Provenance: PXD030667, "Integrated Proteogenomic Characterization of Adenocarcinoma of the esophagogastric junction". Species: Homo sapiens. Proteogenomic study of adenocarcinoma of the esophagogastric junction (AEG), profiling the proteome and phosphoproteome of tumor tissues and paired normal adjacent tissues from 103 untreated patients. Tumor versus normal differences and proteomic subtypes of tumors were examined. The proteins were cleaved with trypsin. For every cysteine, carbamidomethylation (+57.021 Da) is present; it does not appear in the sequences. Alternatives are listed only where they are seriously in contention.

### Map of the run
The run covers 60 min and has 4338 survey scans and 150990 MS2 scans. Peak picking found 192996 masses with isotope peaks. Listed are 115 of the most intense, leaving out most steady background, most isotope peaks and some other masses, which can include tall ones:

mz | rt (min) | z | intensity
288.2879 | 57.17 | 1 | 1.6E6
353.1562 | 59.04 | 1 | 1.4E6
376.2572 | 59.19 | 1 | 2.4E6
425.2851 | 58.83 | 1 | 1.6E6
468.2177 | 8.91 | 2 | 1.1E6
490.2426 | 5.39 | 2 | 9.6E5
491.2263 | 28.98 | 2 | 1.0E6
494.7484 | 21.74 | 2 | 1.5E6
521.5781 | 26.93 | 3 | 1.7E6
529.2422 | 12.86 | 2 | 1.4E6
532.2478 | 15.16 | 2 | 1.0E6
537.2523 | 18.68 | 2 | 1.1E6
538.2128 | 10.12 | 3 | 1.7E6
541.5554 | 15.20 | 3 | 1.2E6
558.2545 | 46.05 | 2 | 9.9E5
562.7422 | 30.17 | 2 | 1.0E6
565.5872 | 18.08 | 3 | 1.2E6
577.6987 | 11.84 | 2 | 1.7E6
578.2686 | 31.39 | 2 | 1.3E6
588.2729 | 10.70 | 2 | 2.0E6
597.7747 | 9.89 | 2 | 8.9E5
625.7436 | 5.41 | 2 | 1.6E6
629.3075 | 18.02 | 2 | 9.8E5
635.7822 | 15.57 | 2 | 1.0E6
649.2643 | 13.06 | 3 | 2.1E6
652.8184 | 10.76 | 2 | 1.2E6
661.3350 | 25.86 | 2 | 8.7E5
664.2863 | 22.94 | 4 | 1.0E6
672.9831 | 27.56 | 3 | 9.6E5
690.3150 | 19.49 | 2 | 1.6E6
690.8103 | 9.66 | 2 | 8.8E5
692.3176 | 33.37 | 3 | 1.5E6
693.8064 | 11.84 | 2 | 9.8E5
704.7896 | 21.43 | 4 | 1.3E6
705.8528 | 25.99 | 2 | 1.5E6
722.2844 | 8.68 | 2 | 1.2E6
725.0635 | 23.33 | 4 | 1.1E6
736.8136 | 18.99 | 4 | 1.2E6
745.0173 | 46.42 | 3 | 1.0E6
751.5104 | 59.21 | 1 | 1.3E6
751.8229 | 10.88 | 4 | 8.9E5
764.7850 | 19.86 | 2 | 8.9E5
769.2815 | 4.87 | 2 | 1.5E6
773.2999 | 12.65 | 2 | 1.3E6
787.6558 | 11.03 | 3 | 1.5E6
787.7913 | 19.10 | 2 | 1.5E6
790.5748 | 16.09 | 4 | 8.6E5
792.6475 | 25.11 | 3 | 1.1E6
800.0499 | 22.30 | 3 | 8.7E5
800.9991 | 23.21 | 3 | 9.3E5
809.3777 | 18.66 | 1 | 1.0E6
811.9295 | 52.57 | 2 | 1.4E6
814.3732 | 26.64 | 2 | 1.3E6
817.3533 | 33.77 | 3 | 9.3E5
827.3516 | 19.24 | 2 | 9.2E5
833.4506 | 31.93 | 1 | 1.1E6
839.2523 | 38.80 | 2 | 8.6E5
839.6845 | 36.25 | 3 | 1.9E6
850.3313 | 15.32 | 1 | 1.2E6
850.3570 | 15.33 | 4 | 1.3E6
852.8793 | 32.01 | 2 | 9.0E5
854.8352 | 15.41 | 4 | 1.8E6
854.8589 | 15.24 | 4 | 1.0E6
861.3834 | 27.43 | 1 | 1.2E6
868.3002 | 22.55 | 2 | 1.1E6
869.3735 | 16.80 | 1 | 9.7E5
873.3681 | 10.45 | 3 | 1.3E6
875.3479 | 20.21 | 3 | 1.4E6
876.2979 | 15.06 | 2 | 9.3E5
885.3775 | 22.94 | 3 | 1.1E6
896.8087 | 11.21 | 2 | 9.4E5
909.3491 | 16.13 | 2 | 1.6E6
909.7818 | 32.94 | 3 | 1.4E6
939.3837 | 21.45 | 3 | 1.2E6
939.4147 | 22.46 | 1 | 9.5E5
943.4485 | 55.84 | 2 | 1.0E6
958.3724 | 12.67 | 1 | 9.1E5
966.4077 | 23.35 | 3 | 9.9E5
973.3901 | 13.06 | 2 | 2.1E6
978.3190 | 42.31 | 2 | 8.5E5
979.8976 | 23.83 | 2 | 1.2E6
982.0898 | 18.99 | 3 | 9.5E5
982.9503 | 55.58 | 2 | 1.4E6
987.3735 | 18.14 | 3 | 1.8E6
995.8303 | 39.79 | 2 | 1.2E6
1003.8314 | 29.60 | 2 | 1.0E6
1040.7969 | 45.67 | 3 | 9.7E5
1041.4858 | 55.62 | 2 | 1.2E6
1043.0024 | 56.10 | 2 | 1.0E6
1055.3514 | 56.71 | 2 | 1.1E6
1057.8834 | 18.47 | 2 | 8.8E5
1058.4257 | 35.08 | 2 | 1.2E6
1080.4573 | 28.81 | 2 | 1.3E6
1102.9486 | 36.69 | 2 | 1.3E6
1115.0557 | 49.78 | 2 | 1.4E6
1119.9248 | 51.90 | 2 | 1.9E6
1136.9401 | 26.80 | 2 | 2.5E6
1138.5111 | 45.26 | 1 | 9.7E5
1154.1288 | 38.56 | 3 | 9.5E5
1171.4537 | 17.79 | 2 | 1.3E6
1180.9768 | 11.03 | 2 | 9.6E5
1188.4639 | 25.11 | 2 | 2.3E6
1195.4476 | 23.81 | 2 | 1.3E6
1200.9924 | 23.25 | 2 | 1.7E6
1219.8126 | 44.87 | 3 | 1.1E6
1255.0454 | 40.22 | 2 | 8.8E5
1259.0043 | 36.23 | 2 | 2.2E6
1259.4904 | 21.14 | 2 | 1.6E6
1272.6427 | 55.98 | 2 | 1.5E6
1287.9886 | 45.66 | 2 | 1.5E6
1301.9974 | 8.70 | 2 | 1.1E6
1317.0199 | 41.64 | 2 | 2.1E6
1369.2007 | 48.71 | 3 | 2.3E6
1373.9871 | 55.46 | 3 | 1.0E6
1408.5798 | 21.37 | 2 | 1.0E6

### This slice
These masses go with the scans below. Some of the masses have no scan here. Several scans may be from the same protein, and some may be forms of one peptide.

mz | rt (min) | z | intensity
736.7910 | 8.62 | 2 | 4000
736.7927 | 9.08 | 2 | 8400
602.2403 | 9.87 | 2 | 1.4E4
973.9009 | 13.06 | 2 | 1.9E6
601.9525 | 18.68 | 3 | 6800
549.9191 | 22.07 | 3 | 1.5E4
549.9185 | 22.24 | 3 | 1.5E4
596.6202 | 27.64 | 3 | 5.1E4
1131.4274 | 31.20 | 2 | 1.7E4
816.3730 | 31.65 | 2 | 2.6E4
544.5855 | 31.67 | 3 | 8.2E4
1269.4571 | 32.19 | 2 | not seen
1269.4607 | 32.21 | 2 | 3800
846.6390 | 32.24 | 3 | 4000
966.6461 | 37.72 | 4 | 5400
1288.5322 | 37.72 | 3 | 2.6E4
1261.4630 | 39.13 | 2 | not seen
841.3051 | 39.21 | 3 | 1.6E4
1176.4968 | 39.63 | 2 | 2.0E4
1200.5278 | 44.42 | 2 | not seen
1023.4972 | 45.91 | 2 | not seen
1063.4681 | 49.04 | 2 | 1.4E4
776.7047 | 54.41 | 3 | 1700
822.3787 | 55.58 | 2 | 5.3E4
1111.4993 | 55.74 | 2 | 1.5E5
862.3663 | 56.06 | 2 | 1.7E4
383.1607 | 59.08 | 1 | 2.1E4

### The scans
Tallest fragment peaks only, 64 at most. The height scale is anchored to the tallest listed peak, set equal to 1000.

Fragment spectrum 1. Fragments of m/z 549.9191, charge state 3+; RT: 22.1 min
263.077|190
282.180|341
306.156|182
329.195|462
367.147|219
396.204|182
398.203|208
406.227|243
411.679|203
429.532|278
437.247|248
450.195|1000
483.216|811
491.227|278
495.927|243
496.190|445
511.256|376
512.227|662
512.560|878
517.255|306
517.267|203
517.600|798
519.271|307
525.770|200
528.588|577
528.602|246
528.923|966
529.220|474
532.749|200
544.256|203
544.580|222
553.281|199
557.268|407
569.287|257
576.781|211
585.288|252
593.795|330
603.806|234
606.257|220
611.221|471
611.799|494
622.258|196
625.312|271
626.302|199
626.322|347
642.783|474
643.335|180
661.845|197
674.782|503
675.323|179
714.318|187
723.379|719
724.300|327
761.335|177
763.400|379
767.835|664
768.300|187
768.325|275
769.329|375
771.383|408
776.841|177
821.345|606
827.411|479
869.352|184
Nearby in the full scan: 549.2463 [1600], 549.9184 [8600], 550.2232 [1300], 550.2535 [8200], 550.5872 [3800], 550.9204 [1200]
Annotation:
282.180	b3-H2O
329.195	y3
437.247	b4
450.195	y11+++
483.216	y12+++
496.190	y4
512.227	y13+++
512.560	y13+++ 13C
517.267	parent-H3PO4+++
519.271	b9++
528.588	parent-CH4SO+++
528.923	parent-CH4SO+++ 13C
544.256	parent-NH3+++
557.268	y10-H3PO4++
576.781	b10++
606.257	y10++
611.221	y5
626.322	y6-H3PO4
642.783	y11-CH4SO++
674.782	y11++
675.323	y12-H3PO4++
723.379	y7-H3PO4
724.300	y6
767.835	y13++
821.345	y7
827.411	b7
Peptide matches:
- LSVHDM(+15.99)KPLDS(+79.97)PGR: near certain, 99%

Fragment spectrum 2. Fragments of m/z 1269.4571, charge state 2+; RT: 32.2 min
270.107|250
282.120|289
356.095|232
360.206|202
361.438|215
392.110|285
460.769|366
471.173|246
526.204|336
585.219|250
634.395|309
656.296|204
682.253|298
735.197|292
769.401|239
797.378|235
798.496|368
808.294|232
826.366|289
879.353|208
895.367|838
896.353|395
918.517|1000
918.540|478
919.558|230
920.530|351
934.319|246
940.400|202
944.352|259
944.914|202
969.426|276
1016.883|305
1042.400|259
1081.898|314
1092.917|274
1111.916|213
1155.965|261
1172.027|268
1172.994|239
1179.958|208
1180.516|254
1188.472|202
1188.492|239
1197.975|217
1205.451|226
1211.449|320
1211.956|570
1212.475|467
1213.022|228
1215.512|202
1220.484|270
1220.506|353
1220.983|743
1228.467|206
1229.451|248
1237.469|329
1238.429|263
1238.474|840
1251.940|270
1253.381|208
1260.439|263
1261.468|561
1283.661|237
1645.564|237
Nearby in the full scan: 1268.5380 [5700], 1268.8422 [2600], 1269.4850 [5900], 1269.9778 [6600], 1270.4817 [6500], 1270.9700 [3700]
Annotation:
526.204	y4
797.378	y8-H3PO4
895.367	y8
934.319	b8
1016.883	y17++
1042.400	y9
1155.965	y20-H3PO4++
1211.449	y10-NH3
1220.484	parent-H3PO4++
1220.983	parent-H3PO4++ 13C
1228.467	y10
1260.439	parent-H2O++
Peptide matches:
- ECSEFGHSDTCWM(+15.99)PGQSS(+79.97)PSR: toss-up, 45%
- ECSEFGHSDTCWM(+15.99)PGQSSPS(+79.97)R: long shot, 35%
- ECSEFGHSDTCWM(+15.99)PGQS(+79.97)SPSR: long shot, 10%

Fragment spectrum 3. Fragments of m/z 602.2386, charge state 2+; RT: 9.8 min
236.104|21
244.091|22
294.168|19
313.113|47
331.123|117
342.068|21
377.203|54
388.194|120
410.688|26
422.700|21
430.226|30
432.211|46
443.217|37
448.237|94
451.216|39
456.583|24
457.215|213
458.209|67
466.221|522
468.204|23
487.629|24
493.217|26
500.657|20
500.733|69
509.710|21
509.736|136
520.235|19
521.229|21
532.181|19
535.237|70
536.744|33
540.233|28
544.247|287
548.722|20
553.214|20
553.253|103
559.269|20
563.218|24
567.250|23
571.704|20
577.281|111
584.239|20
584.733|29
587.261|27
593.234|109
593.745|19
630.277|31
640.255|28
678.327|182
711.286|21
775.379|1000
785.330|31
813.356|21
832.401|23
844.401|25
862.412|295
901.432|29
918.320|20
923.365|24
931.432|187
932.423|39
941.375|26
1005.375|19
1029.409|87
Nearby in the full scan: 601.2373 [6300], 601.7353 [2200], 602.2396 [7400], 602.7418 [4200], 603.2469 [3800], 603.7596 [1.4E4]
Annotation:
244.091	b3-H3PO4
331.123	b4-H3PO4
342.068	b3
377.203	y3
388.194	y7++
422.700	y8-H2O++
430.226	y4-H2O
448.237	y4
466.221	y9-H3PO4++
509.736	y10-H3PO4++
553.253	parent-H3PO4++
559.269	y5-H2O
577.281	y5
593.234	parent-H2O++
678.327	y6
775.379	y7
844.401	y8-H2O
862.412	y8
931.432	y9-H3PO4
1029.409	y9
Peptide matches:
- SSS(+79.97)SPTEATEK: very likely, 95%

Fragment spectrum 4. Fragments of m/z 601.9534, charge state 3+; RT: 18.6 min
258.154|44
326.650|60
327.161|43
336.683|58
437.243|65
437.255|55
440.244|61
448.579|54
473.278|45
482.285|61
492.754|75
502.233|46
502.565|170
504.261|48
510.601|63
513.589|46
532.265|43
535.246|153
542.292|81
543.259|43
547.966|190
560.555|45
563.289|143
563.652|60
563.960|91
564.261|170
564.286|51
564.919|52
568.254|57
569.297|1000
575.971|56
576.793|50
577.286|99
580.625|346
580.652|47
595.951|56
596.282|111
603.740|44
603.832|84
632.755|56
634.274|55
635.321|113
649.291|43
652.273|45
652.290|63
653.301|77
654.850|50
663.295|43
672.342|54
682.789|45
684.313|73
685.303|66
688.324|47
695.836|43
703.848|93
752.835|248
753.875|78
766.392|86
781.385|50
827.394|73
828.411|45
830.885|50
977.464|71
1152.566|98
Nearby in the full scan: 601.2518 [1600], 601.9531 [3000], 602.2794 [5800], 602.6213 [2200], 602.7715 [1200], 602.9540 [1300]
Against scan 1, the neutral mass is about 156.10 Da heavier. The peaks in common include that scan's b4, b7 and b10++. Shifted by that mass, divided by the ion's charge: that scan's y4 to 652.290 (y5 here), y7 to 977.464 (y8 here), y10++ to 684.313 (y11++ here), y11++ to 752.835 (y12++ here), y11+++ to 502.233 (y12+++ here).
Annotation:
326.650	y5++
437.255	b4
440.244	y8-H3PO4++
502.233	y12+++
564.261	y14+++
569.297	parent-H3PO4+++
576.793	b10++
580.625	parent-CH4SO+++
595.951	parent-H2O+++
596.282	parent-NH3+++
634.274	y5-H2O
635.321	y11-H3PO4++
652.290	y5
684.313	y11++
688.324	b13-H3PO4++
703.848	y12-H3PO4++
752.835	y12++
766.392	b14-H3PO4++
827.394	b7
977.464	y8
1152.566	b10
Peptide matches:
- LSVHDM(+15.99)KPLDS(+79.97)PGRR: very likely, 90%

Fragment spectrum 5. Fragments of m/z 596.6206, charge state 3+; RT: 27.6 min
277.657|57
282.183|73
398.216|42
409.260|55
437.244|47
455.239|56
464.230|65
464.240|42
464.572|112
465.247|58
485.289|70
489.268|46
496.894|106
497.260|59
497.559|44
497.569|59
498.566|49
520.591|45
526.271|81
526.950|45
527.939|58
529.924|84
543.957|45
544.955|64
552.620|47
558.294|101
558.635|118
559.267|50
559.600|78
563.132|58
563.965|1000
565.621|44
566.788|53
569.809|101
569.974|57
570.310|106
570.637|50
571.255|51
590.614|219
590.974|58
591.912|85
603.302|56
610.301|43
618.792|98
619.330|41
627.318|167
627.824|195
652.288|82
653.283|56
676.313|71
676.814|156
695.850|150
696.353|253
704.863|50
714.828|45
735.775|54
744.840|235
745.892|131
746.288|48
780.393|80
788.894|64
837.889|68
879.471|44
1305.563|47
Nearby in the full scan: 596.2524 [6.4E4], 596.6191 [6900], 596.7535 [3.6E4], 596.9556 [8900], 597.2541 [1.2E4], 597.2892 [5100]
Compared with scan 4, the neutral mass is about 16.00 Da lighter. The peaks in common include scan 4's b4 and y5. Moved by the same mass, divided by the ion's charge: scan 4's y11++ to 676.313, y12++ to 744.840, y12+++ to 496.894.
Annotation:
277.657	y5-H3PO4++
282.183	b3-H2O
437.244	b4
485.289	y4
496.894	y12+++
563.965	parent-H3PO4+++
569.809	y10-H3PO4++
570.310	y10-H3PO4++ 13C
590.614	parent-H2O+++
603.302	b11-H3PO4++
618.792	y10++
627.318	y11-H3PO4++
627.824	y11-H3PO4++ 13C
652.288	y5
676.313	y11++
695.850	y12-H3PO4++
696.353	y12-H3PO4++ 13C
744.840	y12++
788.894	y14-H3PO4++
837.889	y14++
879.471	y8-H3PO4
Peptide matches:
- LSVHDMKPLDS(+79.97)PGRR: near certain, 99%

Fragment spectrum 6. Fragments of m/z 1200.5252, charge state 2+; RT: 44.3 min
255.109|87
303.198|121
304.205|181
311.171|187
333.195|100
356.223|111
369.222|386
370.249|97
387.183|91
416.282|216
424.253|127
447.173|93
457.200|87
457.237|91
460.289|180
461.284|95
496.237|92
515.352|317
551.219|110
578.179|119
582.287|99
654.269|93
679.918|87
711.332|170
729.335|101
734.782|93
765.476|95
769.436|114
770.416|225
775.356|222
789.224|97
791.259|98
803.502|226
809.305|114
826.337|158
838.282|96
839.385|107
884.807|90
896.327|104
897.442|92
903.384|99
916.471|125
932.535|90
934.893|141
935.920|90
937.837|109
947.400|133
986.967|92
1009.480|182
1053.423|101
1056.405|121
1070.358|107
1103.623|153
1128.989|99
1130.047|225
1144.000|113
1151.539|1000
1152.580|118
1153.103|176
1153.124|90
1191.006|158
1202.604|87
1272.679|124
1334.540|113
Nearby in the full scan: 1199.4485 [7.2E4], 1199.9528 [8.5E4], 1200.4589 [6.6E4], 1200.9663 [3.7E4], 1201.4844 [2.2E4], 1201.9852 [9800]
Annotation:
303.198	y3
416.282	y4
515.352	y5
582.287	b7-H3PO4
711.332	b8-H3PO4
809.305	b8
839.385	b9-H3PO4
1191.006	parent-H2O++
Peptide matches:
- AGSS(+79.97)PSLEQDDGDEETSVVIVGK with an M+1 precursor: long shot, 35%
- AGSSPSLEQDDGDEETS(+79.97)VVIVGK with an M+1 precursor: long shot, 20%
- AGSSPSLEQDDGDEET(+79.97)SVVIVGK with an M+1 precursor: long shot, 15%
- AGSSPS(+79.97)LEQDDGDEETSVVIVGK with an M+1 precursor: long shot, 10%

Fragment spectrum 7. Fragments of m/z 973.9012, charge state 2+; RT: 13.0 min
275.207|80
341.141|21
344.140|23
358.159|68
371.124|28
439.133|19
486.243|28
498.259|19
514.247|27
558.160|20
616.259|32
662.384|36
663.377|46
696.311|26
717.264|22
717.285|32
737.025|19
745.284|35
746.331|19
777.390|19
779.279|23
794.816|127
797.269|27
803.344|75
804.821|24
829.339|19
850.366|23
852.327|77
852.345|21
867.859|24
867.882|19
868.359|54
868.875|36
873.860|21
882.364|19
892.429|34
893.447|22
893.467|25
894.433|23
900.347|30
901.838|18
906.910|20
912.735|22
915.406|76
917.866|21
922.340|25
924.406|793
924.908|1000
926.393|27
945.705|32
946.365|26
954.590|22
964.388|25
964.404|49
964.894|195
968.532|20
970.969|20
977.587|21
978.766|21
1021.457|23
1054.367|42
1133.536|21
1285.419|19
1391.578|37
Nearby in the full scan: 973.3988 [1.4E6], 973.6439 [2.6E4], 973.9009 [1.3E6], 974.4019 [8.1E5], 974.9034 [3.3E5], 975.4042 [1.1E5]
Annotation: none made
Peptide matches: unassigned

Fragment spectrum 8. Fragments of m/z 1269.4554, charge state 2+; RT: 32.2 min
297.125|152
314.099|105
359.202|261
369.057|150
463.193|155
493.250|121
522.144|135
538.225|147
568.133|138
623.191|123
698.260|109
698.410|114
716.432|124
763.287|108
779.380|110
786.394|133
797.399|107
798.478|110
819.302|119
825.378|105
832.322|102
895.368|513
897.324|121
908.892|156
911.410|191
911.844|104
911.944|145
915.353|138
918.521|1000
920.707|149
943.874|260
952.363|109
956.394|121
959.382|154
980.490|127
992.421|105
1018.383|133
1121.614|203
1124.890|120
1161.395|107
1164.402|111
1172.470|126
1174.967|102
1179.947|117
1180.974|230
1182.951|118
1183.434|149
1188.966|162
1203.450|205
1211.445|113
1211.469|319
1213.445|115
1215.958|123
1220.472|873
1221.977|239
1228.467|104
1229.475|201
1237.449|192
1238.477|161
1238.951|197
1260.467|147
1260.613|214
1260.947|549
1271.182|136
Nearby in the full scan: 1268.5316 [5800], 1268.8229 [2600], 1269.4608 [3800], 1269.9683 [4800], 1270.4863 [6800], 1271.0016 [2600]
Annotation:
359.202	y3
797.399	y8-H3PO4
895.368	y8
1211.445	y10-NH3
1220.472	parent-H3PO4++
1228.467	y10
1260.467	parent-H2O++
1260.947	parent-NH3++
Peptide matches:
- ECSEFGHSDTCWM(+15.99)PGQSS(+79.97)PSR: toss-up, 50%
- ECSEFGHSDTCWM(+15.99)PGQS(+79.97)SPSR: long shot, 10%

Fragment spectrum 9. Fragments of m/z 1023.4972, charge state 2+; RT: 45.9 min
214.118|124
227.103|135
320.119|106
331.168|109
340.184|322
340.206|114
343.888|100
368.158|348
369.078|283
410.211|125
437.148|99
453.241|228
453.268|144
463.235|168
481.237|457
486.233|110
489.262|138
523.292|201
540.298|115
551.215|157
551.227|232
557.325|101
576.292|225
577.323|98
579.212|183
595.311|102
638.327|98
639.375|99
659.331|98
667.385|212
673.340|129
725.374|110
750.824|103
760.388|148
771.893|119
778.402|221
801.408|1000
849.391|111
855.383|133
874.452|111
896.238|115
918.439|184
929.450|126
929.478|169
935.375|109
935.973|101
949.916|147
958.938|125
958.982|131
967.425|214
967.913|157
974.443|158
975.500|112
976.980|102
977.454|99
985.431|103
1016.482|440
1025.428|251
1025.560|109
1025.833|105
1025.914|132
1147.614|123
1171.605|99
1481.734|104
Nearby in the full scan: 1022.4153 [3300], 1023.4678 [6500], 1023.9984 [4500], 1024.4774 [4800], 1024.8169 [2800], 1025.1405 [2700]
Annotation:
368.158	b4-H3PO4
369.078	b3
481.237	b5-H3PO4
489.262	y5
551.215	a5
576.292	y6
579.212	b5
725.374	y14-H2O++
778.402	b8-H3PO4
801.408	y8
874.452	y17-NH3++
929.450	y9
1147.614	b11-H3PO4
Peptide matches:
- S(+79.97)NSPLPSIQLQPQSPSASK: likely, 65%
- SNS(+79.97)PLPSIQLQPQSPSASK: long shot, 20%

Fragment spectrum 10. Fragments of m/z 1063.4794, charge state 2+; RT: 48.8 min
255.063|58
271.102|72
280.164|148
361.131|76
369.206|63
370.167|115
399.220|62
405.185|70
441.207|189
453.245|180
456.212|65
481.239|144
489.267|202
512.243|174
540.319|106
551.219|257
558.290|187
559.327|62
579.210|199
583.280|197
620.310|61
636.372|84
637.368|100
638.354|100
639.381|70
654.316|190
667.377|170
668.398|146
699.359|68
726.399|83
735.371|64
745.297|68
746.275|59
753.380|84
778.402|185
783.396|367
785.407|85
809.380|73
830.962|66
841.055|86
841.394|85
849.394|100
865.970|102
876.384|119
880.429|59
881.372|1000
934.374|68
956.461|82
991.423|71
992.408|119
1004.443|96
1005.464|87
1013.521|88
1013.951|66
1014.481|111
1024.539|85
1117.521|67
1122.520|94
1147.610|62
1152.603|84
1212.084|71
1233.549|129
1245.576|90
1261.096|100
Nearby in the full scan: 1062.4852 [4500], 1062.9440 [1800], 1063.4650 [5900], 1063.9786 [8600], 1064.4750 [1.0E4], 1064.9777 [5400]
Annotation:
271.102	b3-H3PO4
481.239	b5-H3PO4
489.267	y5
551.219	a5
558.290	y6-H3PO4
579.210	b5
636.372	internal PLPSIQ
667.377	internal PSIQLQ
745.297	b7-H2O
746.275	b7-NH3
778.402	b8-H3PO4
783.396	y8-H3PO4
876.384	b8
881.372	y8
991.423	y9-H2O
992.408	y9-NH3
1004.443	b9
1014.481	parent-H3PO4++
1024.539	y10-H3PO4
1117.521	b10
1122.520	y10
1147.610	b11-H3PO4
1152.603	y11-H3PO4
1233.549	y11-NH3
1245.576	b11
Peptide matches:
- SNS(+79.97)PLPSIQLQPQS(+79.97)PSASK: toss-up, 50%
- S(+79.97)NSPLPSIQLQPQS(+79.97)PSASK: long shot, 30%

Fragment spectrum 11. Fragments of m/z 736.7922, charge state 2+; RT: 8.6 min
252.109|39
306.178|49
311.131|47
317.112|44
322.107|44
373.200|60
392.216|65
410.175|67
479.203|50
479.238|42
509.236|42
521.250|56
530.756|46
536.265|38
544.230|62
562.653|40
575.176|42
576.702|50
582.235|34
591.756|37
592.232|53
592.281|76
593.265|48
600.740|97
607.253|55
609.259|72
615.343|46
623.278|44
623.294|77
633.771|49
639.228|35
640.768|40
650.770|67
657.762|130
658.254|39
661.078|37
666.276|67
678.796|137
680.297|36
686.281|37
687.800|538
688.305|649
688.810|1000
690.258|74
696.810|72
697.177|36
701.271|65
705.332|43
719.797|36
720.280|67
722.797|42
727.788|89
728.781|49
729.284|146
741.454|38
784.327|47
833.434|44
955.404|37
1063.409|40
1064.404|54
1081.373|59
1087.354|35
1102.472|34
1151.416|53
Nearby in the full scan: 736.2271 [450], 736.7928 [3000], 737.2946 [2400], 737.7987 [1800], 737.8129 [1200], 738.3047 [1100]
Annotation:
392.216	y4
410.175	b4
479.203	b5-H3PO4
479.238	y5
536.265	y6
592.232	y11-NH3++
592.281	b6-H3PO4
600.740	y11++
623.294	y7
657.762	y12++
687.800	parent-H3PO4++
688.305	parent-H3PO4++ 13C
688.810	parent-H3PO4++ 13C2
690.258	b6
701.271	y13++
727.788	parent-H2O++
1063.409	y10
1081.373	b10
Peptide matches:
- ASNHS(+79.97)LCSGSSASK: near certain, 99%

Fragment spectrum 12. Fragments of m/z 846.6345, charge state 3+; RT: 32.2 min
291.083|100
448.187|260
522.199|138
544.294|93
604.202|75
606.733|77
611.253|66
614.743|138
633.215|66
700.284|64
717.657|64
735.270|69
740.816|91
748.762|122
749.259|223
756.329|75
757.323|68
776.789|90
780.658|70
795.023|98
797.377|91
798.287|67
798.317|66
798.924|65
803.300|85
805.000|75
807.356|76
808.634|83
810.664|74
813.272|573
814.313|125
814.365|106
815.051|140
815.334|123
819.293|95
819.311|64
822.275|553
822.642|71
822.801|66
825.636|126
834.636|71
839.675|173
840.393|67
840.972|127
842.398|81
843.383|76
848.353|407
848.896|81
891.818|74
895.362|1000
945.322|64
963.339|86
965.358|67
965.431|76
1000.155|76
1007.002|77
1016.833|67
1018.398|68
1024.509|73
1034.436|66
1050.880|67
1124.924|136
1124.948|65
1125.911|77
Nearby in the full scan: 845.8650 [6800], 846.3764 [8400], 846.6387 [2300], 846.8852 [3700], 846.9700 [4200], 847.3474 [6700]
Annotation:
448.187	y8++
614.743	y10++
748.762	b12++
797.377	y8-H3PO4
798.317	y7
813.272	b13-H2O++
822.275	b13++
840.972	parent-NH3+++
895.362	y8
963.339	b16++
1124.924	y19++
Peptide matches:
- ECSEFGHSDTCWM(+15.99)PGQSS(+79.97)PSR: likely, 65%
- ECSEFGHSDTCWM(+15.99)PGQS(+79.97)SPSR: long shot, 15%
- ECSEFGHSDTCWM(+15.99)PGQSSPS(+79.97)R: long shot, 5%

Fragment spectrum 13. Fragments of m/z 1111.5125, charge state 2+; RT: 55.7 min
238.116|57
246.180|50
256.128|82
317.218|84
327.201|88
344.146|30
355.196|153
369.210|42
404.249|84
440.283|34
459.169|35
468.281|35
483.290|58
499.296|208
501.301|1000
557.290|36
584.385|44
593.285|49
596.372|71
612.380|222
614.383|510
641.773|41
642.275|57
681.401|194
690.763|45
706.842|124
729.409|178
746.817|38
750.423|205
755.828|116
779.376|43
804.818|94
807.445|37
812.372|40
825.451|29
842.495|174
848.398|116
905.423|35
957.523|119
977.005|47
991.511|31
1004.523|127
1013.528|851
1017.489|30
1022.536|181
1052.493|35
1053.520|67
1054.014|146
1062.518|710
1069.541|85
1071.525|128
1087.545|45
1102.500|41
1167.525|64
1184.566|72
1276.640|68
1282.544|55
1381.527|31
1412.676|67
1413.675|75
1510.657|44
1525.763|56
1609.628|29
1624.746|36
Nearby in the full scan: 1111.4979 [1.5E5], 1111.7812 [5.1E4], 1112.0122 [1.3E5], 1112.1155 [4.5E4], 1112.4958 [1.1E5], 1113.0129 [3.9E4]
Annotation:
238.116	internal PSA-H2O
246.180	y2
256.128	internal PSA
317.218	y3
344.146	internal DDI
355.196	internal PSAV
369.210	internal LPSA
404.249	y4
459.169	internal DDID
483.290	y5-H2O
499.296	b4
501.301	y5
584.385	a5
596.372	y6-H2O
612.380	b5
614.383	y6
641.773	b11-H3PO4++
642.275	b11-H3PO4++ 13C
681.401	b6-H3PO4
690.763	b11++
729.409	y7
755.828	b13-H3PO4++
779.376	b6
804.818	b13++
812.372	b14-H3PO4++
842.495	y8
848.398	b7-H3PO4
905.423	b8-H3PO4
957.523	y9
1052.493	b9-H3PO4
1062.518	parent-H3PO4++
1102.500	parent-H2O++
1167.525	b10-H3PO4
1276.640	y12
1282.544	b11-H3PO4
1510.657	b13-H3PO4
Peptide matches:
- TLQRLS(+79.97)S(+79.97)GFDDIDLPSAVK: near certain, 98%

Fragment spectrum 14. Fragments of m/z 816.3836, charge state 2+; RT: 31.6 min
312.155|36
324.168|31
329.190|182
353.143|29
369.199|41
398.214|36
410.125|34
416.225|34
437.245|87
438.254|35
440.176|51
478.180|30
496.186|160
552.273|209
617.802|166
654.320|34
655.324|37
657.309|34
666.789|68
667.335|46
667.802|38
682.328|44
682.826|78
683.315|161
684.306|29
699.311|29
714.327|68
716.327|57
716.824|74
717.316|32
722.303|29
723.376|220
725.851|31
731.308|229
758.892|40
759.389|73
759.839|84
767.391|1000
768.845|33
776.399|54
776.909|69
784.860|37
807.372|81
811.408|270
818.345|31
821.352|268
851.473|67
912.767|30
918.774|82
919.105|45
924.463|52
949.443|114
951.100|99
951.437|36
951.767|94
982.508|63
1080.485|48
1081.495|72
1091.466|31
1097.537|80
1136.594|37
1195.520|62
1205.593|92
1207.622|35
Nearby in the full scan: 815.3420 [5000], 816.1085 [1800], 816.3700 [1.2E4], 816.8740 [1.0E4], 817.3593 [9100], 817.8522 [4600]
Against scan 1, this peptide measures about 15.98 Da lighter. Recurring here: that scan's b4, y3, y4 and y7. Moved by the same mass, divided by the ion's charge: scan 1's y11++ to 666.789, y13++ to 759.839.
Annotation:
329.190	y3
398.214	y4-H3PO4
437.245	b4
478.180	y4-H2O
496.186	y4
552.273	b5
617.802	y11-H3PO4++
655.324	a6
666.789	y11++
667.335	y12-H3PO4++
683.315	b6
716.327	y12++
716.824	y12++ 13C
723.376	y7-H3PO4
759.839	y13++
767.391	parent-H3PO4++
807.372	parent-H2O++
811.408	b7
821.352	y7
851.473	y8-H3PO4
949.443	y8
982.508	y9-H3PO4
1080.485	y9
1097.537	y10-H3PO4
1195.520	y10
1205.593	b11-H3PO4
Peptide matches:
- LSVHDMKPLDS(+79.97)PGR: near certain, 99%

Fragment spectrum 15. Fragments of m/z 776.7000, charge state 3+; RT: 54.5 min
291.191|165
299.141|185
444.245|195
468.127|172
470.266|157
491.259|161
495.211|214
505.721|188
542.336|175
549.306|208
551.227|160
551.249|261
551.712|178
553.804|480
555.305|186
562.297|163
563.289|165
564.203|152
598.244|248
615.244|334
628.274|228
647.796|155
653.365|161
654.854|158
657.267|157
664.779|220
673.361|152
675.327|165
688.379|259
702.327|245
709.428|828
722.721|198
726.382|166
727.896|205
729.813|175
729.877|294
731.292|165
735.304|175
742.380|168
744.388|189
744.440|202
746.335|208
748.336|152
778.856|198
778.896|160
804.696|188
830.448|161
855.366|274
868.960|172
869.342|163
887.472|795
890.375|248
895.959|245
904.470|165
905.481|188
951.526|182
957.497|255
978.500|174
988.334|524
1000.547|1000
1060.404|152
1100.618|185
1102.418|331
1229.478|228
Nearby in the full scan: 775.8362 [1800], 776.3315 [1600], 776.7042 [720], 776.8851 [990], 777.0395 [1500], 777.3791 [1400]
Annotation:
444.245	y8++
688.379	y5
727.896	y13++
742.380	y6-NH3
830.448	y7
887.472	y8
890.375	b8-H3PO4
988.334	b8
1000.547	y9
1229.478	b10
Peptide matches:
- YLM(+15.99)AS(+79.97)DPNLQVLGAAYIQHK: likely, 70%
- Y(+79.97)LM(+15.99)ASDPNLQVLGAAYIQHK: long shot, 20%

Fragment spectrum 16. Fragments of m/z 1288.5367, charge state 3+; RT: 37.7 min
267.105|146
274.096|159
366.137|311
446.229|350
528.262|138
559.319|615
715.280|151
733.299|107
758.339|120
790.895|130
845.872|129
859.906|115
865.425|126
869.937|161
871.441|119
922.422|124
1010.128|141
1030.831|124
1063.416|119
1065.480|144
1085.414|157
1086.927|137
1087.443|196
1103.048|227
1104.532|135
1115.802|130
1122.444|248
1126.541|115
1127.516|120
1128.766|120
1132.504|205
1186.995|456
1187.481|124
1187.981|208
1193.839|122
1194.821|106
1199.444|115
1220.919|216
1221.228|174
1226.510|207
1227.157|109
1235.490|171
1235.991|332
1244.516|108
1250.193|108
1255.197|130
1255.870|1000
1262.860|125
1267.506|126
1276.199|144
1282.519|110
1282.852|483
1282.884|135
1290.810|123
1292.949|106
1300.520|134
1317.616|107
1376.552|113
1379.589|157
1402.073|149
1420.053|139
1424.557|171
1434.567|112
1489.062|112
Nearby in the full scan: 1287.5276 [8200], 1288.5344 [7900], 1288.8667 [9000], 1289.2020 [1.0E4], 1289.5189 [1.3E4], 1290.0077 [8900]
Annotation:
446.229	y4
528.262	b5
559.319	y5
1065.480	b10
1086.927	y19++
1122.444	y20++
1132.504	y10
1186.995	b22++
1226.510	y22-H2O++
1235.490	y22++
1235.991	b23-NH3++
1244.516	b23++
1255.870	parent-H3PO4+++
1282.519	parent-H2O+++
1282.852	parent-NH3+++
Peptide matches:
- ADVLEAHEAEAEEPEAGKS(+79.97)EAEDDEDEVDDLPSSR: very likely, 90%

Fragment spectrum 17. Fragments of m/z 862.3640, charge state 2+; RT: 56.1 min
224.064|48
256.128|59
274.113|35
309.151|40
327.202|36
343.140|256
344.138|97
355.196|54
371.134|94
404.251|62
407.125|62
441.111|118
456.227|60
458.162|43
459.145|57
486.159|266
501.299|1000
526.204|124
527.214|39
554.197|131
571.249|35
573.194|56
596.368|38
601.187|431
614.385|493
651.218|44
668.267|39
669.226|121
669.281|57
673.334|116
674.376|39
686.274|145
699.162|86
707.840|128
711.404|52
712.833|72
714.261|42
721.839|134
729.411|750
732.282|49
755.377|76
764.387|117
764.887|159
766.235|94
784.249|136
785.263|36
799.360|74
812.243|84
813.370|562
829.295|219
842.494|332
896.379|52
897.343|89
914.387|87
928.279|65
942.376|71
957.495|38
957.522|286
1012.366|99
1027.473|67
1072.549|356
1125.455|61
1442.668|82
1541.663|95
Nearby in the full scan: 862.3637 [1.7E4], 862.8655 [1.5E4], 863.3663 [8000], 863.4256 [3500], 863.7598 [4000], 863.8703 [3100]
Compared with scan 13, this peptide measures about 498.30 Da lighter. Shared peaks include that scan's y4, y5, y6, y7, y8 and y9.
Annotation:
256.128	internal PSA
355.196	internal PSAV
404.251	y4
501.299	y5
554.197	b5-H3PO4
596.368	y6-H2O
614.385	y6
669.226	b6-H3PO4
673.334	y13-H3PO4++
711.404	y7-H2O
729.411	y7
784.249	b7-H3PO4
813.370	parent-H3PO4++
842.494	y8
897.343	b8-H3PO4
957.522	y9
1012.366	b9-H3PO4
1072.549	y10
1125.455	b10-H3PO4
Peptide matches:
- LS(+79.97)S(+79.97)GFDDIDLPSAVK: near certain, 99%

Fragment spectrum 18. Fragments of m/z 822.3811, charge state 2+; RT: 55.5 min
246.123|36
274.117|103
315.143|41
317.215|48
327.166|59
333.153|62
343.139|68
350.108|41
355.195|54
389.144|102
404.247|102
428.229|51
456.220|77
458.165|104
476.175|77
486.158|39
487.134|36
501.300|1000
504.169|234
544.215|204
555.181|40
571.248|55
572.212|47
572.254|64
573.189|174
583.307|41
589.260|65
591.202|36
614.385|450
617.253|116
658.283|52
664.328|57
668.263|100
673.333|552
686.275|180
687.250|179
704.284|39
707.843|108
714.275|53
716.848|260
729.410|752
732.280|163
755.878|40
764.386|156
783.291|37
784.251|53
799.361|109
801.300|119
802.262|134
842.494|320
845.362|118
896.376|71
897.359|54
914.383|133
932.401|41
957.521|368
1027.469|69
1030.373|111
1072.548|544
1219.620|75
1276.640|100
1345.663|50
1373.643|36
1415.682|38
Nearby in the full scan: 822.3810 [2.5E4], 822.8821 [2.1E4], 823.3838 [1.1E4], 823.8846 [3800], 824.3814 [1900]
Relative to scan 17, this peptide measures about 79.97 Da lighter. Shared peaks include that scan's y4, y5, y6, y7, y8, y9 and y10.
Annotation:
317.215	y3
327.166	b4-H3PO4
350.108	b3-H2O
355.195	internal PSAV
404.247	y4
501.300	y5
544.215	a5
572.212	b5
589.260	b6-H3PO4
614.385	y6
673.333	y13-H3PO4++
704.284	b7-H3PO4
716.848	y14-H3PO4++
729.410	y7
784.251	b7-H2O
802.262	b7
842.494	y8
932.401	b9-H3PO4
957.521	y9
1030.373	b9
1072.548	y10
1219.620	y11
1276.640	y12
1345.663	y13-H3PO4
Peptide matches:
- LSS(+79.97)GFDDIDLPSAVK: very likely, 95%

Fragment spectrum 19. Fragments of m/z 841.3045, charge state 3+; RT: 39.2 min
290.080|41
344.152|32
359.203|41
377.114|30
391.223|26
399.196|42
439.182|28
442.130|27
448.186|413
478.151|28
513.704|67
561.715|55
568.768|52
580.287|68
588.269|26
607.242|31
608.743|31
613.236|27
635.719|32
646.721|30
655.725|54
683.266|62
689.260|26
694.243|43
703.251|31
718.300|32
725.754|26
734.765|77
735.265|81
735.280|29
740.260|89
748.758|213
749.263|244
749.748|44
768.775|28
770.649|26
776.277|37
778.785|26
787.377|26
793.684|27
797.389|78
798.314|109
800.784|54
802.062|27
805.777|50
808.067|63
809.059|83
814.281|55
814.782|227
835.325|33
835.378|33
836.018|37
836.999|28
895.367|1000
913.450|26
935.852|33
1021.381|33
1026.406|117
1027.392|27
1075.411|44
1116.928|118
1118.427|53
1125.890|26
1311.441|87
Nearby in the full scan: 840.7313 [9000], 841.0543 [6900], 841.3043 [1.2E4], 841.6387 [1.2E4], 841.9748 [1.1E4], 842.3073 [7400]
Annotation:
290.080	b2
359.203	y3
377.114	b3
399.196	y8-H3PO4++
439.182	y8-H2O++
448.186	y8++
513.704	y9++
613.236	y5
646.721	b11-H2O++
655.725	b11++
748.758	b12++
749.263	b12++ 13C
797.389	y8-H3PO4
798.314	y7
814.281	b13++
895.367	y8
1026.406	y9
1116.928	y19++
Peptide matches:
- ECSEFGHSDTCWMPGQSS(+79.97)PSR: likely, 65%
- ECSEFGHSDTCWMPGQS(+79.97)SPSR: long shot, 25%

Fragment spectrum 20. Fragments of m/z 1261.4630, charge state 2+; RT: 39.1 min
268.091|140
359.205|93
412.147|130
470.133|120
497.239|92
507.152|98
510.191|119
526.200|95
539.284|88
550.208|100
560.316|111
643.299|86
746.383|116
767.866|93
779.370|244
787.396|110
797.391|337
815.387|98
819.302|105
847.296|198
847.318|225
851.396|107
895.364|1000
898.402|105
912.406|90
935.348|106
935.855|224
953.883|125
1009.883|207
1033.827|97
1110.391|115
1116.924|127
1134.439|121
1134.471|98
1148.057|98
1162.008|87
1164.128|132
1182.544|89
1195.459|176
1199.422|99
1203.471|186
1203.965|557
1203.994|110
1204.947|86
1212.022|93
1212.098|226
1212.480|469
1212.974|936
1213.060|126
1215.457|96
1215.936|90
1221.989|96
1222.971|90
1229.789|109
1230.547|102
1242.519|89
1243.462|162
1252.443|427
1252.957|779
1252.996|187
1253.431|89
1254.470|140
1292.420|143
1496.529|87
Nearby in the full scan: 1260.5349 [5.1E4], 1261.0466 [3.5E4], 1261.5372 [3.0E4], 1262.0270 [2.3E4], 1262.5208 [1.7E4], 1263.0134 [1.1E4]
Annotation:
359.205	y3
526.200	y4
797.391	y8-H3PO4
819.302	a7
847.296	b7
895.364	y8
935.348	y16++
935.855	y16++ 13C
1116.924	y19++
1195.459	y10-NH3
1212.480	y10
1252.443	parent-H2O++
1252.957	parent-NH3++
1292.420	b11-H2O
1496.529	b12
Peptide matches:
- ECSEFGHSDTCWMPGQSS(+79.97)PSR: likely, 80%
- ECSEFGHSDTCWMPGQSSPS(+79.97)R: long shot, 5%

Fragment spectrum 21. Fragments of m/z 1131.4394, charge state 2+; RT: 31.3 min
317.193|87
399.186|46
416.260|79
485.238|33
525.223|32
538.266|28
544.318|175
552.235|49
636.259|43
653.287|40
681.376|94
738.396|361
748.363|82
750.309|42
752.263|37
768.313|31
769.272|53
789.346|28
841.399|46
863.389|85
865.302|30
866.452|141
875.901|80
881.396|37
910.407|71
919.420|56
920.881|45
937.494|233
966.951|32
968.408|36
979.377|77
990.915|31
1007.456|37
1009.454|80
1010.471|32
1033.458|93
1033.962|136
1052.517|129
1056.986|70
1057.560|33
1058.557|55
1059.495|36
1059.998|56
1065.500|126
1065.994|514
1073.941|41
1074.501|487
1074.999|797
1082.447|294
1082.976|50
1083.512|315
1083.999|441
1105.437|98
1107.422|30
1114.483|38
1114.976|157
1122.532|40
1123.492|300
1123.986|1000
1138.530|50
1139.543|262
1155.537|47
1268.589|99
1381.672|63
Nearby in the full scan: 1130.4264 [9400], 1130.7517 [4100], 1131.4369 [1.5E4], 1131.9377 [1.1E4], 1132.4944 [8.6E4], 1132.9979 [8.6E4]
Annotation:
1059.495	y10-H2O
1082.447	parent-H3PO4++
Peptide matches:
- WS(+79.97)PWSWCDRSCGGGQSLR: long shot, 25%
- EDGHLWCATT(+79.97)QDYGKDER with an M+1 precursor: long shot, 15%
- EDGHLWCAT(+79.97)TQDYGKDER with an M+1 precursor: long shot, 10%

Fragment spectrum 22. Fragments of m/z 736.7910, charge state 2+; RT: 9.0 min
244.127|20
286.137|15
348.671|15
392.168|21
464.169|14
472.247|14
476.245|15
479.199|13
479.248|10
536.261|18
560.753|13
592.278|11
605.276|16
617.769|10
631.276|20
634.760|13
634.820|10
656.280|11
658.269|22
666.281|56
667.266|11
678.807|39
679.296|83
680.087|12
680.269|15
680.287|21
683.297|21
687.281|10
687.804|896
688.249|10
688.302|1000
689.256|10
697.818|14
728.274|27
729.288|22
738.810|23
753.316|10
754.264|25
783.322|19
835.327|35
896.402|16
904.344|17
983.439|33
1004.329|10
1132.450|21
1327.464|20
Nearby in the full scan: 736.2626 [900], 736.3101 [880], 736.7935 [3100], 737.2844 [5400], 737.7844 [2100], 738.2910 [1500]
Annotation:
392.168	y8++
479.199	b5-H3PO4
479.248	y5
536.261	y6
560.753	y11++
592.278	b6-H3PO4
605.276	y7-H2O
617.769	y12++
687.804	parent-H3PO4++
688.302	parent-H3PO4++ 13C
728.274	parent-NH3++
783.322	y8
896.402	y9
983.439	y10
Peptide matches:
- AS(+79.97)NHSLCSGSSASK: near certain, 99%

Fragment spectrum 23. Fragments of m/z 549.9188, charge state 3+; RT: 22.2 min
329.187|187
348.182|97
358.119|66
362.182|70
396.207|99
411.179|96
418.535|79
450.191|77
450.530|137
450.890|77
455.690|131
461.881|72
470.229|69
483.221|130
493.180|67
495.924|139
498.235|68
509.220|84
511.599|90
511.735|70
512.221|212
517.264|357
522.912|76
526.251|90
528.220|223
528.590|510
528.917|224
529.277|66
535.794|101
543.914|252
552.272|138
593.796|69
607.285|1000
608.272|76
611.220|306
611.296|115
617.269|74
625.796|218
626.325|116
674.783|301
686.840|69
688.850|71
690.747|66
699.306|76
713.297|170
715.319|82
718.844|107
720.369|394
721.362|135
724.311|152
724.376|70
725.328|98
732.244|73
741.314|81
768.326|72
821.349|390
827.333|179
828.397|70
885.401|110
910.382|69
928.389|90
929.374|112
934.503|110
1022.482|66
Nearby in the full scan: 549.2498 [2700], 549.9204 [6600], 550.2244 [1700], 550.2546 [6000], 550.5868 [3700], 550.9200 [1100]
Same precursor as scan 1 and at about the same time. The peaks in common include scan 1's y3, y5, y7, y11++, y11+++ and y13+++.
Annotation:
329.187	y3
411.179	y7++
450.191	y11+++
512.221	y13+++
517.264	parent-H3PO4+++
528.220	internal HDM(+15.99)K
528.590	parent-CH4SO+++
543.914	parent-H2O+++
552.272	b5
611.220	y5
611.296	b11-H3PO4++
625.796	y11-H3PO4++
626.325	y6-H3PO4
674.783	y11++
699.306	b6
715.319	y12-H2O++
718.844	y13-H3PO4++
724.311	y12++
821.349	y7
Peptide matches:
- LSVHDM(+15.99)KPLDS(+79.97)PGR: near certain, 99%

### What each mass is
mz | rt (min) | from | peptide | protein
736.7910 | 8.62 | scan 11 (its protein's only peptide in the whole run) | ASNHS(+79.97)LCSGSSASK | ERN1 (rests on one peptide)
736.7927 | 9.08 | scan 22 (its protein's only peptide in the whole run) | AS(+79.97)NHSLCSGSSASK | ERN1 (rests on one peptide)
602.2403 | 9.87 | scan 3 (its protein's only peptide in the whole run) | SSS(+79.97)SPTEATEK | MRC2 (rests on one peptide)
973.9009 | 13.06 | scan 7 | unknown | -
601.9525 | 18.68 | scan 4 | LSVHDM(+15.99)KPLDS(+79.97)PGRR | TRIP11
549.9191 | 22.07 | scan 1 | LSVHDM(+15.99)KPLDS(+79.97)PGR | TRIP11
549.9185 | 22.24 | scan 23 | LSVHDM(+15.99)KPLDS(+79.97)PGR | TRIP11
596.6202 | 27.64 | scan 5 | LSVHDMKPLDS(+79.97)PGRR | TRIP11
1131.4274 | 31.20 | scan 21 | WS(+79.97)PWSWCDRSCGGGQSLR (only a guess) | -
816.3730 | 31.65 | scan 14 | LSVHDMKPLDS(+79.97)PGR | TRIP11
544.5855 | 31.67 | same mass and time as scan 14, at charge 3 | LSVHDMKPLDS(+79.97)PGR | TRIP11
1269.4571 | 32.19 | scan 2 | ECSEFGHSDTCWM(+15.99)PGQSS(+79.97)PSR (site uncertain) | PCDH1
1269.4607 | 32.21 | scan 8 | ECSEFGHSDTCWM(+15.99)PGQSS(+79.97)PSR (uncertain) | PCDH1, if the peptide is right
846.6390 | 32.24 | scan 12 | ECSEFGHSDTCWM(+15.99)PGQSS(+79.97)PSR (site uncertain) | PCDH1
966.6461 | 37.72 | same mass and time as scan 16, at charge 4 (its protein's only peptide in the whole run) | ADVLEAHEAEAEEPEAGKS(+79.97)EAEDDEDEVDDLPSSR | KSR1 (rests on one peptide)
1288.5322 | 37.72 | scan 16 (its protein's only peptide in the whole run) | ADVLEAHEAEAEEPEAGKS(+79.97)EAEDDEDEVDDLPSSR | KSR1 (rests on one peptide)
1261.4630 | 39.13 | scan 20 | ECSEFGHSDTCWMPGQSS(+79.97)PSR (site uncertain) | PCDH1
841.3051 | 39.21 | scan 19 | ECSEFGHSDTCWMPGQSS(+79.97)PSR (site uncertain) | PCDH1
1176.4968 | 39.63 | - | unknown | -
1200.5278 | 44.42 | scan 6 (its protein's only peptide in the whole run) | AGSS(+79.97)PSLEQDDGDEETSVVIVGK with an M+1 precursor (only a guess) | ERN1, if the peptide is right (rests on one peptide)
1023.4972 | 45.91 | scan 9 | S(+79.97)NSPLPSIQLQPQSPSASK (site uncertain) | PCDH1 (or a close relative)
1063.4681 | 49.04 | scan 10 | SNS(+79.97)PLPSIQLQPQS(+79.97)PSASK (uncertain) | PCDH1 (or a close relative), if the peptide is right
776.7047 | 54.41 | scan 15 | YLM(+15.99)AS(+79.97)DPNLQVLGAAYIQHK (site uncertain) | PKP3
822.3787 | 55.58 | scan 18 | LSS(+79.97)GFDDIDLPSAVK | PKP3
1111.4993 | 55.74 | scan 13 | TLQRLS(+79.97)S(+79.97)GFDDIDLPSAVK | PKP3
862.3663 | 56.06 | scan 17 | LS(+79.97)S(+79.97)GFDDIDLPSAVK | PKP3
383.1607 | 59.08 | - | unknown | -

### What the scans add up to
- Scans 1, 4, 5, 14 and 23: 2 peptides of Thyroid receptor-interacting protein 11 (TRIP11, Q15643). These scans cover residues 1881-1895 of its 1979 residues.
- Scans 2, 9, 12, 19 and 20: 2 peptides of Isoform 2 of Protocadherin-1 (PCDH1, Q08174-2). These scans cover residues 971-989 and 1123-1143 of its 1237 residues. 1 of the peptides could also come from a close relative. Scans 8 and 10 may belong here too.
- Scans 13, 15, 17 and 18: 3 peptides of Plakophilin-3 (PKP3, Q9Y446). These scans cover residues 308-346 of its 797 residues.